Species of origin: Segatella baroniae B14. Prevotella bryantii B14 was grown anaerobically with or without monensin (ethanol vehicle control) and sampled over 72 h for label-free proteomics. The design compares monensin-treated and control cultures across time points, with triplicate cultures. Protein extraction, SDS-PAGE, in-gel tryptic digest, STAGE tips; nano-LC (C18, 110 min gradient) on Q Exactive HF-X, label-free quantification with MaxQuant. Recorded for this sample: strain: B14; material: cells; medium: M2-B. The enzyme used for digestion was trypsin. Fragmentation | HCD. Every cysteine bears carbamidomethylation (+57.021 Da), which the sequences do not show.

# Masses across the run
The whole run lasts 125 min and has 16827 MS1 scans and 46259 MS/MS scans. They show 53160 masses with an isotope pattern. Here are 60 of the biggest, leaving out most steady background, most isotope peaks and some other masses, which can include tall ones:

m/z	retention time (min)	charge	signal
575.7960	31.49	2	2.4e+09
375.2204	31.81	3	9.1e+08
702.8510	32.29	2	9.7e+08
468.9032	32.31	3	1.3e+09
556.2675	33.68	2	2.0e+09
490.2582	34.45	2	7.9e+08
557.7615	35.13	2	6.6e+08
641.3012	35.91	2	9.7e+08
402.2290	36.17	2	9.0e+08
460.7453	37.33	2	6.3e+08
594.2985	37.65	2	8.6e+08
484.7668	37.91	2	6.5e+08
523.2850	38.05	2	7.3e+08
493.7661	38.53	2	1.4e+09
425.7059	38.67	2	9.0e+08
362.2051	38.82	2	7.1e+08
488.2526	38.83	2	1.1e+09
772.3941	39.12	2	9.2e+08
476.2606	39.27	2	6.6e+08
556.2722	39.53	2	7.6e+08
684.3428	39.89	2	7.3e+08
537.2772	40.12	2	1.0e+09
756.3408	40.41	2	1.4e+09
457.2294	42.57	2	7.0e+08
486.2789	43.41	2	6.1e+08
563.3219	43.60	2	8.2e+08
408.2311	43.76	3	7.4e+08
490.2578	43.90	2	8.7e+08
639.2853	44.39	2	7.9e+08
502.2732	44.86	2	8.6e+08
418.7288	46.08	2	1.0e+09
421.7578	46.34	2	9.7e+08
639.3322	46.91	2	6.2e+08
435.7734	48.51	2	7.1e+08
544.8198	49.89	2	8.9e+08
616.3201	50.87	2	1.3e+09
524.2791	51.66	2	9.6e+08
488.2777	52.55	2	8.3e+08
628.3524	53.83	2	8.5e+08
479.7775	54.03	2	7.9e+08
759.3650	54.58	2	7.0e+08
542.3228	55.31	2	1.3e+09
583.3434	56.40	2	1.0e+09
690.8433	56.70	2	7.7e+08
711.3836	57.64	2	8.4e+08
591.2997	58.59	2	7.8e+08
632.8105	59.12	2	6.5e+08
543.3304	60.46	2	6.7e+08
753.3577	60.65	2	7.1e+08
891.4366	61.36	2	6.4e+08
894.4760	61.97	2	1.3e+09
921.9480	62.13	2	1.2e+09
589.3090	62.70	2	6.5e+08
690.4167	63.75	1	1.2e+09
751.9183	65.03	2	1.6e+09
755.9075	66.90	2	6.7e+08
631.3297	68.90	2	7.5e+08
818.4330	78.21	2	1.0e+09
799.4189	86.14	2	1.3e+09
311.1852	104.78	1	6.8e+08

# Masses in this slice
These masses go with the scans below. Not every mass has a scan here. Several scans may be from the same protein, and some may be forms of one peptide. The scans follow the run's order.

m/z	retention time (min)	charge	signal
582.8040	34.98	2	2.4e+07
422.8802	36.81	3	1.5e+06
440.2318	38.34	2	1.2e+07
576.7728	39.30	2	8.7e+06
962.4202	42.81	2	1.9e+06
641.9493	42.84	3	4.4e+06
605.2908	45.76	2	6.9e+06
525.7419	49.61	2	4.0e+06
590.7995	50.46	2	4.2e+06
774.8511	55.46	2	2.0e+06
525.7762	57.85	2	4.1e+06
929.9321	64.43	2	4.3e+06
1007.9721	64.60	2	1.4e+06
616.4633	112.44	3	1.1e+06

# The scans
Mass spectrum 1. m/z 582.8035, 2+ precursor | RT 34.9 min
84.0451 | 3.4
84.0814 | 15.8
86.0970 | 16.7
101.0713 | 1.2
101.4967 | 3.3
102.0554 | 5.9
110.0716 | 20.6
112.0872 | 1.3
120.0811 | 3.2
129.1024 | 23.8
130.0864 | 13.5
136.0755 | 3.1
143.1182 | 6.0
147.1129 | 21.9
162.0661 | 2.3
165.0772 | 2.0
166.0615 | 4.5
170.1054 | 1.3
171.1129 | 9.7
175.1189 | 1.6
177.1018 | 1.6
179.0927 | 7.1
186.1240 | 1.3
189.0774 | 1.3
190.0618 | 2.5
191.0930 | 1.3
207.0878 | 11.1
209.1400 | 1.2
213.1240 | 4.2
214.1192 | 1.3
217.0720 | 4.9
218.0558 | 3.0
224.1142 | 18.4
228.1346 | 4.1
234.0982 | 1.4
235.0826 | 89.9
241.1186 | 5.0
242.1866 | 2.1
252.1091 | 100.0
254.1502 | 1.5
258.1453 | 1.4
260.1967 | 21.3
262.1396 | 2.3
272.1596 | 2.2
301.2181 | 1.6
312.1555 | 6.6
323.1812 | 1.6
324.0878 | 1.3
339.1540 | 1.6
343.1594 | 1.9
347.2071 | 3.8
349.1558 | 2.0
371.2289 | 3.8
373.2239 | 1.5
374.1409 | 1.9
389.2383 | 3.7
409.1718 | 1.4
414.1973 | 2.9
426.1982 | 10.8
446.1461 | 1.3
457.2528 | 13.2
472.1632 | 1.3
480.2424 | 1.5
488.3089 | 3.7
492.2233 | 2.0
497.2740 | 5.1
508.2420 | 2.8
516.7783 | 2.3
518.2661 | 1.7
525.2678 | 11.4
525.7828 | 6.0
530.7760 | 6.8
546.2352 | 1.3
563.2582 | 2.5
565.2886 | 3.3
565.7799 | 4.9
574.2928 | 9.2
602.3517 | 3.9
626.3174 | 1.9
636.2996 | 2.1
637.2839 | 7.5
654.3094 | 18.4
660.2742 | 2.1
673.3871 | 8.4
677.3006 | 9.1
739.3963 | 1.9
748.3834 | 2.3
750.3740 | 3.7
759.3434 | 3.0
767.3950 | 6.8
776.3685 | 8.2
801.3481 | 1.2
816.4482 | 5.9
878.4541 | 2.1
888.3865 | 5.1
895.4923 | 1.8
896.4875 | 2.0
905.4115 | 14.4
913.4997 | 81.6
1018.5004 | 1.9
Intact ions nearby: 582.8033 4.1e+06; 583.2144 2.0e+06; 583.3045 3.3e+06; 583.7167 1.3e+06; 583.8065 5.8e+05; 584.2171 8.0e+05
Best hit: ERYNNVEIK
How sure: low, 45%
Next best: ERYNVNEIK (very low, 5%); another sequence or form (low, 50%)
The order of two neighbouring residues is in doubt.
Peak assignments (best match):
* 84.0451 = imm. E-H2O
* 84.0814 = imm. K-NH3
* 86.0970 = imm. L/I
* 102.0554 = a1
* 112.0872 = imm. R-NH3
* 129.1024 = y1-H2O
* 130.0864 = y1-NH3
* 136.0755 = imm. Y
* 147.1129 = y1
* 242.1866 = y2-H2O
* 260.1967 = y2
* 339.1540 = b5^2+
* 343.1594 = internal NVE
* 371.2289 = y3-H2O
* 389.2383 = y3
* 488.3089 = y4
* 546.2352 = b4-NH3
* 563.2582 = b4
* 574.2928 = precursor-NH3^2+
* 602.3517 = y5
* 660.2742 = b5-NH3
* 677.3006 = b5
* 759.3434 = b6-NH3
* 776.3685 = b6
* 888.3865 = b7-NH3
* 905.4115 = b7
* 1018.5004 = b8

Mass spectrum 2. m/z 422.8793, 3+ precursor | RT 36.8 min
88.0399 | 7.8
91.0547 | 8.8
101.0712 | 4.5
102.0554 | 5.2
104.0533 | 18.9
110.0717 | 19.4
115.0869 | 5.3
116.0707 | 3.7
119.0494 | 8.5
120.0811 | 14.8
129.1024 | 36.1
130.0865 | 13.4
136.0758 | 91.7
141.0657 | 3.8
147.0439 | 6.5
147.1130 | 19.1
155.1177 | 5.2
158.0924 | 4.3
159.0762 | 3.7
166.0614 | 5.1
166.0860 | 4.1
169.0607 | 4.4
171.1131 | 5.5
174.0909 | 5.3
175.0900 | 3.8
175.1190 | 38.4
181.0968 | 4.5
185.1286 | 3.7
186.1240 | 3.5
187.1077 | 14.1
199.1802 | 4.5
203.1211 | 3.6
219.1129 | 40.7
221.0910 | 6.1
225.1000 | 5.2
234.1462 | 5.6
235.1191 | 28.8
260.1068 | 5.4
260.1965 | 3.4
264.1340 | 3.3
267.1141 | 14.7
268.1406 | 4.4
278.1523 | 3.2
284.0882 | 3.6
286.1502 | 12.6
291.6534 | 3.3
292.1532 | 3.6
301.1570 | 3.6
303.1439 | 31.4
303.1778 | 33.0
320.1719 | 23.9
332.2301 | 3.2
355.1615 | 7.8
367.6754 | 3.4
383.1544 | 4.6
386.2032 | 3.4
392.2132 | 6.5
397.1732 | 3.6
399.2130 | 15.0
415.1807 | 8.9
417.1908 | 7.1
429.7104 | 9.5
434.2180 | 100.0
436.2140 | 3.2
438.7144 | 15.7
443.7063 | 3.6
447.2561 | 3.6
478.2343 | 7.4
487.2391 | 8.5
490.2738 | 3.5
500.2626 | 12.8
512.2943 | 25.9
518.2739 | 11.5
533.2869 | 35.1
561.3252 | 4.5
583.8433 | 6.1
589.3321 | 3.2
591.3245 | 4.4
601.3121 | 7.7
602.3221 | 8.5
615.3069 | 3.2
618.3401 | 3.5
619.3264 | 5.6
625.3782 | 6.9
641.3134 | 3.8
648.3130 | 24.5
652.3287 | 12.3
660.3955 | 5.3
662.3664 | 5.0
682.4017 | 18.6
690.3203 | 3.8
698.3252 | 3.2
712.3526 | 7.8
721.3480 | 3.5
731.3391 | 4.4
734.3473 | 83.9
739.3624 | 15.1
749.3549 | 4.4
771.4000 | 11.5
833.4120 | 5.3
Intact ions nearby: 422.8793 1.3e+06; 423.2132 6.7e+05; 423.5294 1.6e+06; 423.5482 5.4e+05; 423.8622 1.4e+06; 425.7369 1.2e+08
Best hit: YRPTTDVMQR
How sure: high, 99%
From: Putative TonB dependent receptor (PBR_1295, D8DTP4, Segatella baroniae)
Peak assignments:
* 88.0399 = imm. D
* 101.0712 = imm. Q
* 104.0533 = imm. M
* 136.0758 = imm. Y
* 158.0924 = y1-NH3
* 175.1190 = y1
* 260.1068 = internal MQ
* 286.1502 = y2-NH3
* 301.1570 = b5-H2O^2+
* 303.1439 = b2-NH3
* 303.1778 = y2
* 320.1719 = b2
* 367.6754 = b6^2+
* 399.2130 = b3-H2O
* 415.1807 = internal PTTD
* 417.1908 = y3-NH3
* 434.2180 = y3
* 490.2738 = a4
* 500.2626 = b4-H2O
* 518.2739 = b4
* 533.2869 = y4
* 591.3245 = a5
* 601.3121 = b5-H2O
* 619.3264 = b5
* 648.3130 = y5
* 734.3473 = b6
* 749.3549 = y6
* 833.4120 = b7

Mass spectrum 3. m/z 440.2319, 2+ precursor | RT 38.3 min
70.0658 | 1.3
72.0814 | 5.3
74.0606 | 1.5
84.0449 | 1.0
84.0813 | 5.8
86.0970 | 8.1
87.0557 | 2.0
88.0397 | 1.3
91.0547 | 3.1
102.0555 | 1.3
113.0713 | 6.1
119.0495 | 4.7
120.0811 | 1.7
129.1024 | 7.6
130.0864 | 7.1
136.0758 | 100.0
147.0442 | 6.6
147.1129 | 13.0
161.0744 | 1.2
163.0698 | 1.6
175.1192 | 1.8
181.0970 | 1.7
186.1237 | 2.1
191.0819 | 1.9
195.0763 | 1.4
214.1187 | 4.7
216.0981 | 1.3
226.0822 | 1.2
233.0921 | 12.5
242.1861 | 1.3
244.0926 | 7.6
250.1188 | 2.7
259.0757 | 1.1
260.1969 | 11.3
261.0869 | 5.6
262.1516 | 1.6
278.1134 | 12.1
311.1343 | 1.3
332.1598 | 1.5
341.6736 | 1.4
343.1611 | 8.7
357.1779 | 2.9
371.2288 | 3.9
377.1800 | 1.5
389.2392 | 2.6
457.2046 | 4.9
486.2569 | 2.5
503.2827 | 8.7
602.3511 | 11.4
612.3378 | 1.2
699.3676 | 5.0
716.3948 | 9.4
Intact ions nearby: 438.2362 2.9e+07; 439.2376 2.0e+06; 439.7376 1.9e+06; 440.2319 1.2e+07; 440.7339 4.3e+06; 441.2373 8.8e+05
Best hit: YNVNEIK
How sure: high, 99%
From: Cytidylate kinase (PBR_2569, D8DYS4, Segatella baroniae)
Peak assignments:
* 72.0814 = imm. V
* 84.0449 = imm. E-H2O
* 84.0813 = imm. K-NH3
* 86.0970 = imm. L/I
* 87.0557 = imm. N
* 102.0555 = imm. E
* 129.1024 = y1-H2O
* 130.0864 = y1-NH3
* 136.0758 = imm. Y
* 147.1129 = y1
* 186.1237 = internal NV-CO
* 214.1187 = internal NV
* 216.0981 = internal NE-CO
* 226.0822 = internal NE-H2O
* 242.1861 = y2-H2O
* 244.0926 = internal NE
* 250.1188 = a2
* 260.1969 = y2
* 261.0869 = b2-NH3
* 278.1134 = b2
* 343.1611 = internal VNE
* 357.1779 = internal NEI
* 371.2288 = y3-H2O
* 377.1800 = b3
* 389.2392 = y3
* 457.2046 = internal NVNE
* 486.2569 = y4-NH3
* 503.2827 = y4
* 602.3511 = y5
* 699.3676 = y6-NH3
* 716.3948 = y6

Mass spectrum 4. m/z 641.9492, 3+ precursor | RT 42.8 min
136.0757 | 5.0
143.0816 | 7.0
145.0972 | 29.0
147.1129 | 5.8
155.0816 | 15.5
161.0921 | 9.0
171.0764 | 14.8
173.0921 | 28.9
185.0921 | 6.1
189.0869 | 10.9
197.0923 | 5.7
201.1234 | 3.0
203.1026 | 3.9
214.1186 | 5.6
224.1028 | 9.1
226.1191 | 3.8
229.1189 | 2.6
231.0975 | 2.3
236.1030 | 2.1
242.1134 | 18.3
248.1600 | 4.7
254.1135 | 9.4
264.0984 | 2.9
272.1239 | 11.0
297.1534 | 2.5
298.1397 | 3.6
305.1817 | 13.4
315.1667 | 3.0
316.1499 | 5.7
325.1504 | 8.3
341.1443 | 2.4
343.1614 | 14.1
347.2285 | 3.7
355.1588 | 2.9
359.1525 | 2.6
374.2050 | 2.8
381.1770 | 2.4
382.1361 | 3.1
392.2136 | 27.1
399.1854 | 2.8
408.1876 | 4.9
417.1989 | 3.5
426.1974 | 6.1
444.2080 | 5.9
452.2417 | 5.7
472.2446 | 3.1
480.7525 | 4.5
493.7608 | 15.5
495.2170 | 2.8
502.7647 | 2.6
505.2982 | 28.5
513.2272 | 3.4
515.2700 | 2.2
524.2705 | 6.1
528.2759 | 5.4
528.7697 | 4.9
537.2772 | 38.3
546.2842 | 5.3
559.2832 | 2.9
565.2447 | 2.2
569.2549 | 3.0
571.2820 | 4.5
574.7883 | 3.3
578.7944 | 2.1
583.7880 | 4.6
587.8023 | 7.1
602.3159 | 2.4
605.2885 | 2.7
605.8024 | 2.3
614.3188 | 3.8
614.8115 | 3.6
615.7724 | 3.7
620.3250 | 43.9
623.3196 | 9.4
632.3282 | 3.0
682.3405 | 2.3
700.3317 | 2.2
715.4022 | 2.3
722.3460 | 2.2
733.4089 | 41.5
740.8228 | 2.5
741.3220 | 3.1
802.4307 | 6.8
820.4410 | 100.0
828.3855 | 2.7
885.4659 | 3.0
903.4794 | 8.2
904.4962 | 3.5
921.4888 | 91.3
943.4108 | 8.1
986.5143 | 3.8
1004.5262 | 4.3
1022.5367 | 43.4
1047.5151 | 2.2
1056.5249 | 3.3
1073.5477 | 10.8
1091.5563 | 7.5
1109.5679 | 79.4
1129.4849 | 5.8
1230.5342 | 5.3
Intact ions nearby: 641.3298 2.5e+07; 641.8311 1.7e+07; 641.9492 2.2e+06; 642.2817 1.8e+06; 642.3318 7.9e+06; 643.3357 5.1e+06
Best hit: VNTESYTWDQEHDATK
How sure: fairly high, 90%
From: Putative TonB dependent receptor (PBR_1295, D8DTP4, Segatella baroniae)
Peak assignments:
* 136.0757 = imm. Y
* 147.1129 = y1
* 197.0923 = b2-NH3
* 214.1186 = b2
* 248.1600 = y2
* 297.1534 = b3-H2O
* 298.1397 = b3-NH3
* 315.1667 = b3
* 417.1989 = y4-NH3
* 426.1974 = b4-H2O
* 444.2080 = b4
* 513.2272 = b5-H2O
* 565.2447 = y9^2+
* 571.2820 = y5
* 615.7724 = y10^2+
* 700.3317 = y6
* 740.8228 = y12^2+
* 741.3220 = y12^2+ isotope
* 828.3855 = y7
* 943.4108 = y8
* 1129.4849 = y9
* 1230.5342 = y10
Apparently also in the isolation window: ATSTTSLDLSGTK, 2+, precursor 641.33. Ions: b2 173.0921, y3 305.1817, y4 392.2136, y5 505.2982, y6 620.3250, y7 733.4089, y8 820.4410, y9 921.4888, y10 1022.5367, y11 1109.5679

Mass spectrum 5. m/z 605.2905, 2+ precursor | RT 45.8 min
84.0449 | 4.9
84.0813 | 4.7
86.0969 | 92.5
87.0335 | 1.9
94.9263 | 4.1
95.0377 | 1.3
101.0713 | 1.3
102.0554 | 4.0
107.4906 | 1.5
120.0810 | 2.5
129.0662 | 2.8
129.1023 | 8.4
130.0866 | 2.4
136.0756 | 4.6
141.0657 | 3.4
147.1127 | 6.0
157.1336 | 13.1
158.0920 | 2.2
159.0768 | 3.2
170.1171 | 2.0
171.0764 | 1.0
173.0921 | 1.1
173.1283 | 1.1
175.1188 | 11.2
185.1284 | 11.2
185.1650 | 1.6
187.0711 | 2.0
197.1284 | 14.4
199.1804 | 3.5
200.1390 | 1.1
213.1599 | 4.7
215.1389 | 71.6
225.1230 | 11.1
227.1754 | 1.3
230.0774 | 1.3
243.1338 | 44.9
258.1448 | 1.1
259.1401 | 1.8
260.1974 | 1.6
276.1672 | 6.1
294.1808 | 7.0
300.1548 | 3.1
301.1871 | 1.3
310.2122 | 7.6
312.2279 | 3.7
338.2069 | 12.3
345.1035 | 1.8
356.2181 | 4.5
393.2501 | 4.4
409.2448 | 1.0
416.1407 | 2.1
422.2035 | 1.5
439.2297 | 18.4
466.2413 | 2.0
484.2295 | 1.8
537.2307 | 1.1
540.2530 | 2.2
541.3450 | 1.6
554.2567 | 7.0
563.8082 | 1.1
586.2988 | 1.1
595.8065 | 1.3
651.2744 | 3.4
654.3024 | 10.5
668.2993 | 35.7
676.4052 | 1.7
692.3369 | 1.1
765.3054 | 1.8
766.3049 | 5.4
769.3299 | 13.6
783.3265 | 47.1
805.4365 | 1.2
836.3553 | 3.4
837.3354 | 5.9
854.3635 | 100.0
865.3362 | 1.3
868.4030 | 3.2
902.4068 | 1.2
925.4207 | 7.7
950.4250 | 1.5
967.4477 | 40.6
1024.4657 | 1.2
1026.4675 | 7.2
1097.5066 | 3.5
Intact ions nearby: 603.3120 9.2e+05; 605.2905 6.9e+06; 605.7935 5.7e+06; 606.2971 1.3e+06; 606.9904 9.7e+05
Best hit: ELIADNDYTR
How sure: high, 99%
From: Cytidylate kinase (PBR_2569, D8DYS4, Segatella baroniae)
Peak assignments:
* 84.0449 = imm. E-H2O
* 86.0969 = imm. L/I
* 102.0554 = a1
* 136.0756 = imm. Y
* 157.1336 = internal IA-CO
* 158.0920 = y1-NH3
* 159.0768 = internal AD-CO
* 175.1188 = y1
* 185.1284 = internal IA
* 187.0711 = internal AD
* 199.1804 = internal LI-CO
* 215.1389 = a2
* 225.1230 = b2-H2O
* 227.1754 = internal LI
* 230.0774 = internal DN
* 243.1338 = b2
* 259.1401 = y2-NH3
* 276.1672 = y2
* 300.1548 = internal IAD
* 338.2069 = b3-H2O
* 345.1035 = internal DND
* 356.2181 = b3
* 409.2448 = b4-H2O
* 416.1407 = internal ADND
* 422.2035 = y3-NH3
* 439.2297 = y3
* 484.2295 = y8^2+
* 537.2307 = y4-NH3
* 554.2567 = y4
* 651.2744 = y5-NH3
* 668.2993 = y5
* 766.3049 = y6-NH3
* 783.3265 = y6
* 836.3553 = y7-H2O
* 837.3354 = y7-NH3
* 854.3635 = y7
* 950.4250 = y8-NH3
* 967.4477 = y8

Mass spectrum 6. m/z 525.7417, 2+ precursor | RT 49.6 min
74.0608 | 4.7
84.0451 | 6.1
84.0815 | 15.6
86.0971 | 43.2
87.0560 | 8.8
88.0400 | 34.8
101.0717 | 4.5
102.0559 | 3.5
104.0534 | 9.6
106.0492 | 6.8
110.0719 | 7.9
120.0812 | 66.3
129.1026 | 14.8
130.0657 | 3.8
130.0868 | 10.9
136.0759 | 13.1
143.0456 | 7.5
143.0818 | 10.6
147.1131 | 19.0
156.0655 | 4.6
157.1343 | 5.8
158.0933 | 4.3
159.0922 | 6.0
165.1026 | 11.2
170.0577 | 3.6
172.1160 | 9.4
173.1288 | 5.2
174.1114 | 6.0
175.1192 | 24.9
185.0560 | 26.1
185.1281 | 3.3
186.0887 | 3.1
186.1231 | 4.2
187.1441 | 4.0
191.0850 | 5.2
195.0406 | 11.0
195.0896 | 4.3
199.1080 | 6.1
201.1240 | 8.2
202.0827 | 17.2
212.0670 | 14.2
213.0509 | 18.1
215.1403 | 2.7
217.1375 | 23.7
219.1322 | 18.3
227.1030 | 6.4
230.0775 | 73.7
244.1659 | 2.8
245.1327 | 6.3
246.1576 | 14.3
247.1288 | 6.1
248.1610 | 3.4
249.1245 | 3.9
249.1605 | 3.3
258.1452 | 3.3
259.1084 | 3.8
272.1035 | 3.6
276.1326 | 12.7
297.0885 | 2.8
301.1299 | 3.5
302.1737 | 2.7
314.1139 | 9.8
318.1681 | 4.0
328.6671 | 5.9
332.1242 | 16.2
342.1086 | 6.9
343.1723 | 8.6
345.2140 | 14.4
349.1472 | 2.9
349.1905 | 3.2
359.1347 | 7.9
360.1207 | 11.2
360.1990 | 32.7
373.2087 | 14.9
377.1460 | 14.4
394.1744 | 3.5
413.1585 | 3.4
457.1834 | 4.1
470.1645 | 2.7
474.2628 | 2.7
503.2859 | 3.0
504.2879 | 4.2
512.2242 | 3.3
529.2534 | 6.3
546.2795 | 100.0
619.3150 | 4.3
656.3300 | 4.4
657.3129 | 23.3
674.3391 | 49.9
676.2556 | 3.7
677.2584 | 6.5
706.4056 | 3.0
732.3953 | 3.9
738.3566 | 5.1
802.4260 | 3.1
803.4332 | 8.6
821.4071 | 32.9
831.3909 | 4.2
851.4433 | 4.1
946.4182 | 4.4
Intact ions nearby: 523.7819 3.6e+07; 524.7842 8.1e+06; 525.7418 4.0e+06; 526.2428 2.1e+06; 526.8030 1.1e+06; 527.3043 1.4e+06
Best hit: DNFQWNAR
How sure: high, 99%
From: Putative TonB dependent receptor (PBR_1295, D8DTP4, Segatella baroniae)
Peak assignments:
* 84.0451 = imm. Q-NH3
* 87.0560 = imm. N
* 88.0400 = a1
* 101.0717 = imm. Q
* 120.0812 = imm. F
* 158.0933 = y1-NH3
* 159.0922 = imm. W
* 175.1192 = y1
* 186.0887 = internal NA
* 202.0827 = a2
* 212.0670 = b2-H2O
* 213.0509 = b2-NH3
* 230.0775 = b2
* 246.1576 = y2
* 276.1326 = internal FQ
* 301.1299 = internal WN
* 343.1723 = y3-NH3
* 349.1472 = a3
* 359.1347 = b3-H2O
* 360.1207 = b3-NH3
* 360.1990 = y3
* 377.1460 = b3
* 529.2534 = y4-NH3
* 546.2795 = y4
* 657.3129 = y5-NH3
* 674.3391 = y5
* 821.4071 = y6

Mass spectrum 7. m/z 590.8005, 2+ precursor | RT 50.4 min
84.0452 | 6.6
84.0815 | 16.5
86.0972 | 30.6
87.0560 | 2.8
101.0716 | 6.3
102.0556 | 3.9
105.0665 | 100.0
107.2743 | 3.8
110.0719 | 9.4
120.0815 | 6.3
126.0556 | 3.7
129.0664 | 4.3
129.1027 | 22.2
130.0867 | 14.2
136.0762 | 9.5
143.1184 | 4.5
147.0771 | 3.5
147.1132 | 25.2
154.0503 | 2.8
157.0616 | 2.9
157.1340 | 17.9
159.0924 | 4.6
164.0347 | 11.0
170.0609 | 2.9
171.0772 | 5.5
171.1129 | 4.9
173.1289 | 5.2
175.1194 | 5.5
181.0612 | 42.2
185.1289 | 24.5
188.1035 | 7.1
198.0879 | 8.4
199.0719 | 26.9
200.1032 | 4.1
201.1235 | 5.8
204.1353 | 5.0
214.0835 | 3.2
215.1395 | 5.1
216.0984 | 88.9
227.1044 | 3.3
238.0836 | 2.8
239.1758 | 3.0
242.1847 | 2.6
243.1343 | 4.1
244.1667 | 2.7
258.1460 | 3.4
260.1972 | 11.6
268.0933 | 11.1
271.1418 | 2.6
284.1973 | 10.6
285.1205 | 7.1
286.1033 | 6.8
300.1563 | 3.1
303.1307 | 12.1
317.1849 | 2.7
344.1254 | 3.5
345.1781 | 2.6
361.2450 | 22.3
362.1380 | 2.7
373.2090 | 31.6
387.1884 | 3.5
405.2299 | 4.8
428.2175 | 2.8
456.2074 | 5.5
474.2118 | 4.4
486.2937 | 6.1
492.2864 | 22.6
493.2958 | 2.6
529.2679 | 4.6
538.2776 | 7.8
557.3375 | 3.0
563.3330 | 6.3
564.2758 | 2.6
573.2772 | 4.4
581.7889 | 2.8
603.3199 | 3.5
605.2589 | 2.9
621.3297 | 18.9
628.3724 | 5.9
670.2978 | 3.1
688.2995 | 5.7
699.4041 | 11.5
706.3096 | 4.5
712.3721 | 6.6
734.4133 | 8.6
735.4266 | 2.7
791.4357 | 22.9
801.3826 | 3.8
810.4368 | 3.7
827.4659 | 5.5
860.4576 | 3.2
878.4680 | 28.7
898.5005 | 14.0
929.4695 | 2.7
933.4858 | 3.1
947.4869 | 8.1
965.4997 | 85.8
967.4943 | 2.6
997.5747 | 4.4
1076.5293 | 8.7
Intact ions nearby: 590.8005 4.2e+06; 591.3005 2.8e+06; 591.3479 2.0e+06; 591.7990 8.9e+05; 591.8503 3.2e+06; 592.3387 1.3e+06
Best hit: SQSSGLEMTLK
How sure: fairly high, 90%
From: Putative TonB dependent receptor (PBR_1295, D8DTP4, Segatella baroniae)
Peak assignments:
* 84.0452 = imm. E-H2O
* 84.0815 = imm. K-NH3
* 86.0972 = imm. L/I
* 101.0716 = imm. Q
* 102.0556 = imm. E
* 129.1027 = y1-H2O
* 130.0867 = y1-NH3
* 143.1184 = internal GL-CO
* 147.1132 = y1
* 171.1129 = internal GL
* 188.1035 = a2
* 198.0879 = b2-H2O
* 199.0719 = b2-NH3
* 215.1395 = internal TL
* 216.0984 = b2
* 242.1847 = y2-H2O
* 243.1343 = internal LE
* 258.1460 = internal SGL
* 260.1972 = y2
* 285.1205 = b3-H2O
* 286.1033 = b3-NH3
* 300.1563 = internal GLE
* 303.1307 = b3
* 344.1254 = internal EMT-H2O
* 345.1781 = internal SSGL
* 361.2450 = y3
* 362.1380 = internal EMT
* 387.1884 = internal SGLE
* 492.2864 = y4
* 538.2776 = y10-H2O^2+
* 581.7889 = precursor-H2O^2+
* 603.3199 = y5-H2O
* 621.3297 = y5
* 734.4133 = y6
* 791.4357 = y7
* 860.4576 = y8-H2O
* 878.4680 = y8
* 947.4869 = y9-H2O
* 965.4997 = y9
* 1076.5293 = y10-NH3

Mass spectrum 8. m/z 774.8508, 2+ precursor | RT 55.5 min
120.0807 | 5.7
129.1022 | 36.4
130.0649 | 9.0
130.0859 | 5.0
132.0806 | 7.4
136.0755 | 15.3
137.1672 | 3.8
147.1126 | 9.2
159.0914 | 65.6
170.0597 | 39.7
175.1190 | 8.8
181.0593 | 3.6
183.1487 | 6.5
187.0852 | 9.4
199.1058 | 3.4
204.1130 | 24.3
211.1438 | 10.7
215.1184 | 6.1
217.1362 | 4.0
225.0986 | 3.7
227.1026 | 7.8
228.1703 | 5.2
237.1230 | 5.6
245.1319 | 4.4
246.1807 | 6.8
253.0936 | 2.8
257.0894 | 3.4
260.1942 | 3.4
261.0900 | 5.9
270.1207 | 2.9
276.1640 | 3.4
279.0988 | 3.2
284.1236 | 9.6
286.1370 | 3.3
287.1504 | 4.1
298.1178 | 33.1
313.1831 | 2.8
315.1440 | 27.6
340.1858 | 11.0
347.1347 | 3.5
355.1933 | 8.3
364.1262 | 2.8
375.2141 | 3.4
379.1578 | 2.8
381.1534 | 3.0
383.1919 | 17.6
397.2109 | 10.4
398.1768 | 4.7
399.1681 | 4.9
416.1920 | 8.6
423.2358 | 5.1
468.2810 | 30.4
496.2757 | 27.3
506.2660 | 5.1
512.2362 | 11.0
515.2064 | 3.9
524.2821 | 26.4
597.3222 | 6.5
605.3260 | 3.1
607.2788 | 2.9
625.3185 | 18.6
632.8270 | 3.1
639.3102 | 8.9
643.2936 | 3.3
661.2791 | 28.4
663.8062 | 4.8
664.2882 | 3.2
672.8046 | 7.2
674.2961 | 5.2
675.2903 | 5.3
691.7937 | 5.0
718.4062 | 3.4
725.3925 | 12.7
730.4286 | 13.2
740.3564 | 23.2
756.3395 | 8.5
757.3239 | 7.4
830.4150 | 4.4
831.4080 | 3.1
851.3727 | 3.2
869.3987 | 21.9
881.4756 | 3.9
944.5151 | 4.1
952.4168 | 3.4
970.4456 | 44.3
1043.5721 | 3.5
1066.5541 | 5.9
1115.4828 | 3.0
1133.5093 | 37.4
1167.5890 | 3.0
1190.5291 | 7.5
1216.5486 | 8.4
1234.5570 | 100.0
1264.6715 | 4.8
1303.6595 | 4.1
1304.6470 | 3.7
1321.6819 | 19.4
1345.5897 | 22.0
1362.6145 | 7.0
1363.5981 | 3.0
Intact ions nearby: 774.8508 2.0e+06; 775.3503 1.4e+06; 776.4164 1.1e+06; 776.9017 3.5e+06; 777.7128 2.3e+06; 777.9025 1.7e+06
Best hit: WQTYTETDTFTR
How sure: high, 99%
From: Putative TonB dependent receptor (PBR_1295, D8DTP4, Segatella baroniae)
Peak assignments:
* 120.0807 = imm. F
* 136.0755 = imm. Y
* 159.0914 = imm. W
* 175.1190 = y1
* 276.1640 = y2
* 287.1504 = a2
* 298.1178 = b2-NH3
* 315.1440 = b2
* 399.1681 = b3-NH3
* 416.1920 = b3
* 423.2358 = y3
* 506.2660 = y4-H2O
* 524.2821 = y4
* 639.3102 = y5
* 672.8046 = y11-H2O^2+
* 740.3564 = y6
* 869.3987 = y7
* 970.4456 = y8
* 1133.5093 = y9
* 1216.5486 = y10-H2O
* 1234.5570 = y10
* 1345.5897 = y11-NH3
* 1362.6145 = y11

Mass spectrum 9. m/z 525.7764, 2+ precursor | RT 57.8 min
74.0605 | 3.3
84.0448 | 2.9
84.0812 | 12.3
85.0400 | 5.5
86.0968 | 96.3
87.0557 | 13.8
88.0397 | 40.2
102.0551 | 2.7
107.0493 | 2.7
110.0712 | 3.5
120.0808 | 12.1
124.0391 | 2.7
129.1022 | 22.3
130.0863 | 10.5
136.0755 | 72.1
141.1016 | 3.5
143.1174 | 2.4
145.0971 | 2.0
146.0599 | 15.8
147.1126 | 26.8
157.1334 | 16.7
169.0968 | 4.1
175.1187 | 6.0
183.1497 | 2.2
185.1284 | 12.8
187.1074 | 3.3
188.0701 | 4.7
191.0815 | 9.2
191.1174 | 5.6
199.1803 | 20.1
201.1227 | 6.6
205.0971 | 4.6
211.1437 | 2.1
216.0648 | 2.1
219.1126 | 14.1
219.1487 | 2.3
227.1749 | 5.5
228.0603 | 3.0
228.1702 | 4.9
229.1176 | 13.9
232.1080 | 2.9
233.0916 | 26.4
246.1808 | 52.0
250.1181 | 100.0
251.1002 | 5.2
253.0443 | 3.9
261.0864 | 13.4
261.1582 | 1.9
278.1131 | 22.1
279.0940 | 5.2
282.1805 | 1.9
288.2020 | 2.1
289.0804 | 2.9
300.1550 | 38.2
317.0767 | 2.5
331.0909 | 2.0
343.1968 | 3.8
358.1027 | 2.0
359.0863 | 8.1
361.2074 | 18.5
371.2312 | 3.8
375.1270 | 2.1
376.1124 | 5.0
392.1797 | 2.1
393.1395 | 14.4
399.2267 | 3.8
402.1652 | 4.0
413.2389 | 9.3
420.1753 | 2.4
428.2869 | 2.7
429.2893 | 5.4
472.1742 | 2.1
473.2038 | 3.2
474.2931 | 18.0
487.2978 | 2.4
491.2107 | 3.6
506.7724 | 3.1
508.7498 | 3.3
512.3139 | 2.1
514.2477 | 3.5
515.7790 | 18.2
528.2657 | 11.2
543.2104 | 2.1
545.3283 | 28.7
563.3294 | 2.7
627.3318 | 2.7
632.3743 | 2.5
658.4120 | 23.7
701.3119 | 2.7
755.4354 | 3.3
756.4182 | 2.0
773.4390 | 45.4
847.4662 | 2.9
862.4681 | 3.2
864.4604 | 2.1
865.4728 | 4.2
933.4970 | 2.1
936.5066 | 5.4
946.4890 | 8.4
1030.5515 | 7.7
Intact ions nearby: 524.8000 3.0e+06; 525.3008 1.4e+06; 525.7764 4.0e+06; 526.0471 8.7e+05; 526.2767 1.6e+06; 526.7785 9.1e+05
Best hit: NYDLALDVK
How sure: high, 99%
From: Cytidylate kinase (PBR_2569, D8DYS4, Segatella baroniae)
Peak assignments:
* 84.0812 = imm. K-NH3
* 86.0968 = imm. L/I
* 87.0557 = a1
* 88.0397 = imm. D
* 129.1022 = y1-H2O
* 130.0863 = y1-NH3
* 136.0755 = imm. Y
* 147.1126 = y1
* 157.1334 = internal LA-CO
* 185.1284 = internal LA
* 201.1227 = internal DL-CO
* 228.1702 = y2-H2O
* 229.1176 = internal DL
* 246.1808 = y2
* 250.1181 = a2
* 261.0864 = b2-NH3
* 278.1131 = b2
* 300.1550 = internal DLA
* 343.1968 = y3-H2O
* 361.2074 = y3
* 375.1270 = b3-H2O
* 376.1124 = b3-NH3
* 392.1797 = internal YDL
* 393.1395 = b3
* 413.2389 = internal DLAL
* 474.2931 = y4
* 545.3283 = y5
* 658.4120 = y6
* 755.4354 = y7-H2O
* 756.4182 = y7-NH3
* 773.4390 = y7
* 936.5066 = y8

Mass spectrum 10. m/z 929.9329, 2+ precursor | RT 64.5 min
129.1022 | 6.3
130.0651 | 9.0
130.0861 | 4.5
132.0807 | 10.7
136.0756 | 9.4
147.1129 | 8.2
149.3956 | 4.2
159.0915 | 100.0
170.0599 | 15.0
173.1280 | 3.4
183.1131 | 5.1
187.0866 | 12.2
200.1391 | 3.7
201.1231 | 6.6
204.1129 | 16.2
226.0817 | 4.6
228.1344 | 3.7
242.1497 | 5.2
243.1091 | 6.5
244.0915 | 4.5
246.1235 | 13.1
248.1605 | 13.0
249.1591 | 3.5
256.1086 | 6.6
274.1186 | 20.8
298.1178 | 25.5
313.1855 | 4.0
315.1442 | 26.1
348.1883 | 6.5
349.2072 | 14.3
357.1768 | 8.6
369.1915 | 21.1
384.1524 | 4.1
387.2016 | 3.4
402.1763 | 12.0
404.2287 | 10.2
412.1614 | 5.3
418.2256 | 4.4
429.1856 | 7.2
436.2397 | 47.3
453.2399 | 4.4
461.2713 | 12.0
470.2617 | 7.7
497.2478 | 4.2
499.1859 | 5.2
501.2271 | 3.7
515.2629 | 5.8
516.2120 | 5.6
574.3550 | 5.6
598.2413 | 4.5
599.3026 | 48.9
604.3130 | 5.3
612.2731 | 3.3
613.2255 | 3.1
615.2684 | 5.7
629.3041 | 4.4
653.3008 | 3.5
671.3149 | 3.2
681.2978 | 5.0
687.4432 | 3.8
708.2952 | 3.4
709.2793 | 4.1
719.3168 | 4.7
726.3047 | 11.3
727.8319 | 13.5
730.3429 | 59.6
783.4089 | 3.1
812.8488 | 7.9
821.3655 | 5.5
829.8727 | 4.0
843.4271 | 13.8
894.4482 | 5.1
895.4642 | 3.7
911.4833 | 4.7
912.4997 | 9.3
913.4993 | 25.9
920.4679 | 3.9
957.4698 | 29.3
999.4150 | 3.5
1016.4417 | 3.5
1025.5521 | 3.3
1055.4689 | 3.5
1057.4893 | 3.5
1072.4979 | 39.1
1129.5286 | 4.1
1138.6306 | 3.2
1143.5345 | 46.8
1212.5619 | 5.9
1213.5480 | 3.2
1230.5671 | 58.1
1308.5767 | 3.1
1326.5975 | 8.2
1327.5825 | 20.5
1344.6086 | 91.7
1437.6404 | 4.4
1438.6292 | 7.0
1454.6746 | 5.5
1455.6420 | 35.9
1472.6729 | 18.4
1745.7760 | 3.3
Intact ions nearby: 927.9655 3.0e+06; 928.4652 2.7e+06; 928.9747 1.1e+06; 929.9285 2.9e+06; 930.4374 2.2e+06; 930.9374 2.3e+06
Best hit: ISWQNSADNIMYSTTK
How sure: high, 99%
From: Putative TonB dependent receptor (PBR_1295, D8DTP4, Segatella baroniae)
Peak assignments:
* 129.1022 = y1-H2O
* 130.0861 = y1-NH3
* 136.0756 = imm. Y
* 147.1129 = y1
* 159.0915 = imm. W
* 173.1280 = a2
* 183.1131 = b2-H2O
* 200.1391 = internal NI-CO
* 201.1231 = b2
* 228.1344 = internal NI
* 243.1091 = internal QN
* 246.1235 = internal SW-CO
* 248.1605 = y2
* 256.1086 = internal SW-H2O
* 274.1186 = internal SW
* 315.1442 = internal WQ
* 349.2072 = y3
* 369.1915 = b3-H2O
* 387.2016 = b3
* 402.1763 = internal SWQ
* 418.2256 = y4-H2O
* 429.1856 = internal WQN
* 436.2397 = y4
* 497.2478 = b4-H2O
* 515.2629 = b4
* 599.3026 = y5
* 612.2731 = b5-NH3
* 629.3041 = b5
* 727.8319 = y13-H2O^2+
* 730.3429 = y6
* 821.3655 = y14-NH3^2+
* 829.8727 = y14^2+
* 843.4271 = y7
* 957.4698 = y8
* 999.4150 = b9-NH3
* 1016.4417 = b9
* 1055.4689 = y9-NH3
* 1072.4979 = y9
* 1129.5286 = b10
* 1143.5345 = y10
* 1212.5619 = y11-H2O
* 1213.5480 = y11-NH3
* 1230.5671 = y11
* 1326.5975 = y12-H2O
* 1327.5825 = y12-NH3
* 1344.6086 = y12
* 1455.6420 = y13-NH3
* 1472.6729 = y13
* 1745.7760 = y15

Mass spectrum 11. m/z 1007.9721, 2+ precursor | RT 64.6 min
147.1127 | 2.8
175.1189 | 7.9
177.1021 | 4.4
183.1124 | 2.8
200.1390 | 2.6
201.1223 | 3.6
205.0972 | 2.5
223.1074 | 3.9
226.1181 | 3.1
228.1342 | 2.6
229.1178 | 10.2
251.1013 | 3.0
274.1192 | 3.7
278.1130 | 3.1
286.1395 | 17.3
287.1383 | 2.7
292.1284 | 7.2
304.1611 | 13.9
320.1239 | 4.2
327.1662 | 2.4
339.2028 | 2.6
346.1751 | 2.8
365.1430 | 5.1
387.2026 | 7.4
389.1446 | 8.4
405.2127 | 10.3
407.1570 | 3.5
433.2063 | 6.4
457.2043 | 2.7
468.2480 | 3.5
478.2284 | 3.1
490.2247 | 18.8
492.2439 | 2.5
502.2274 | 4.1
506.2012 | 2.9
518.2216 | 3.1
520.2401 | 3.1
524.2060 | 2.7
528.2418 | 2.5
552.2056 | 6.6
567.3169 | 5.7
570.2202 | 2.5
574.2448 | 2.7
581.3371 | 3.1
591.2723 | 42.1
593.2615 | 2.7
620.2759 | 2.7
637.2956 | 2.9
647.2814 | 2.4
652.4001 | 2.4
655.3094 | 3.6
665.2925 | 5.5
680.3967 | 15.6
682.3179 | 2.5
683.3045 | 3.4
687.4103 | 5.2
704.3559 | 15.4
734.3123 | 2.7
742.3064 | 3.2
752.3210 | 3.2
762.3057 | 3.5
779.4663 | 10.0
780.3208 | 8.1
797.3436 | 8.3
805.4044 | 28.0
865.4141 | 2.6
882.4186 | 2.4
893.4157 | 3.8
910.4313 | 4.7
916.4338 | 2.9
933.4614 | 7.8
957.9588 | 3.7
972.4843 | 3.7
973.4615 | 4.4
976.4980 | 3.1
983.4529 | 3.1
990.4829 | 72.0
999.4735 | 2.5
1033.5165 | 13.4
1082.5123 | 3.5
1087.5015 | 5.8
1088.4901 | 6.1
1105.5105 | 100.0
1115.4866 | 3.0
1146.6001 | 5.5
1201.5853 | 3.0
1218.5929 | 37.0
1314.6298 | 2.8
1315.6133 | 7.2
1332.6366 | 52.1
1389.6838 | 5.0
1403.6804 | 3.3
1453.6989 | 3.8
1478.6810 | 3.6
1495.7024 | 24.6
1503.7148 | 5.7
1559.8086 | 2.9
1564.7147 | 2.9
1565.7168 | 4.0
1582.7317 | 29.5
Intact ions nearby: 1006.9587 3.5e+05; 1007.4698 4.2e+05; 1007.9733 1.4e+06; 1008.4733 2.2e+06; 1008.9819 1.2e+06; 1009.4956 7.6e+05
Best hit: LDGFSYNIDGQTITGEER
How sure: high, 99%
From: Putative TonB dependent receptor (PBR_1295, D8DTP4, Segatella baroniae)
Peak assignments:
* 175.1189 = y1
* 177.1021 = internal GF-CO
* 200.1390 = internal NI-CO
* 201.1223 = a2
* 205.0972 = internal GF
* 223.1074 = internal SY-CO
* 228.1342 = internal NI
* 229.1178 = b2
* 251.1013 = internal SY
* 274.1192 = internal GFS-H2O
* 278.1130 = internal YN
* 286.1395 = b3
* 287.1383 = y2-NH3
* 292.1284 = internal GFS
* 304.1611 = y2
* 320.1239 = internal DGF
* 365.1430 = internal SYN
* 405.2127 = a4
* 407.1570 = internal DGFS
* 433.2063 = b4
* 478.2284 = internal SYNI
* 490.2247 = y4
* 492.2439 = a5
* 502.2274 = b5-H2O
* 520.2401 = b5
* 574.2448 = y5-NH3
* 591.2723 = y5
* 655.3094 = a6
* 665.2925 = b6-H2O
* 683.3045 = b6
* 704.3559 = y6
* 780.3208 = b7-NH3
* 797.3436 = b7
* 805.4044 = y7
* 910.4313 = b8
* 916.4338 = y8-NH3
* 933.4614 = y8
* 973.4615 = y9-NH3
* 990.4829 = y9
* 1087.5015 = y10-H2O
* 1088.4901 = y10-NH3
* 1105.5105 = y10
* 1218.5929 = y11
* 1314.6298 = y12-H2O
* 1315.6133 = y12-NH3
* 1332.6366 = y12
* 1478.6810 = y13-NH3
* 1495.7024 = y13
* 1564.7147 = b15-H2O
* 1565.7168 = b15-NH3
* 1582.7317 = b15

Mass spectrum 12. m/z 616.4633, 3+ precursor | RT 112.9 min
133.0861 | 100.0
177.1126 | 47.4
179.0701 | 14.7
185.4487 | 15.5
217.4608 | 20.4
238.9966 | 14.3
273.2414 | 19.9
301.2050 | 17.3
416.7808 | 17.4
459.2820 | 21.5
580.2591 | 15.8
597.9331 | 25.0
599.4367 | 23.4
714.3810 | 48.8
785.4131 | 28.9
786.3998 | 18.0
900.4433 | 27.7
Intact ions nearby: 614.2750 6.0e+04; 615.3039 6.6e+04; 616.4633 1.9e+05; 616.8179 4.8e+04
Best hit: no reliable match

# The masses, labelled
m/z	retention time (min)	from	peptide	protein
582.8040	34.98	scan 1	ERYNNVEIK (only a guess)	-
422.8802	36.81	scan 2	YRPTTDVMQR	Putative TonB dependent receptor (D8DTP4)
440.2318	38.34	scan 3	YNVNEIK	Cytidylate kinase (D8DYS4)
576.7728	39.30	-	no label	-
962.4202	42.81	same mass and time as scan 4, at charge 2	VNTESYTWDQEHDATK	Putative TonB dependent receptor (D8DTP4)
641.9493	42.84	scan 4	VNTESYTWDQEHDATK	Putative TonB dependent receptor (D8DTP4)
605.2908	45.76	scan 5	ELIADNDYTR	Cytidylate kinase (D8DYS4)
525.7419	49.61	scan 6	DNFQWNAR	Putative TonB dependent receptor (D8DTP4)
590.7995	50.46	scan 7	SQSSGLEMTLK	Putative TonB dependent receptor (D8DTP4)
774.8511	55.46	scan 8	WQTYTETDTFTR	Putative TonB dependent receptor (D8DTP4)
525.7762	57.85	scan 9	NYDLALDVK	Cytidylate kinase (D8DYS4)
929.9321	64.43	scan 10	ISWQNSADNIMYSTTK	Putative TonB dependent receptor (D8DTP4)
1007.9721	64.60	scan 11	LDGFSYNIDGQTITGEER	Putative TonB dependent receptor (D8DTP4)
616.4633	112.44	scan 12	no label	-

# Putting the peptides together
- Scans 2, 4, 6, 7, 8, 10 and 11: 7 peptides of Putative TonB dependent receptor (PBR_1295, D8DTP4, Segatella baroniae). These scans cover residues 518-533, 623-648, 653-663, 683-708 and 772-783 of its 835 residues.
- Scans 3, 5 and 9: 3 peptides of Cytidylate kinase (PBR_2569, D8DYS4, Segatella baroniae). These scans cover residues 4-10, 13-22 and 39-47 of its 63 residues.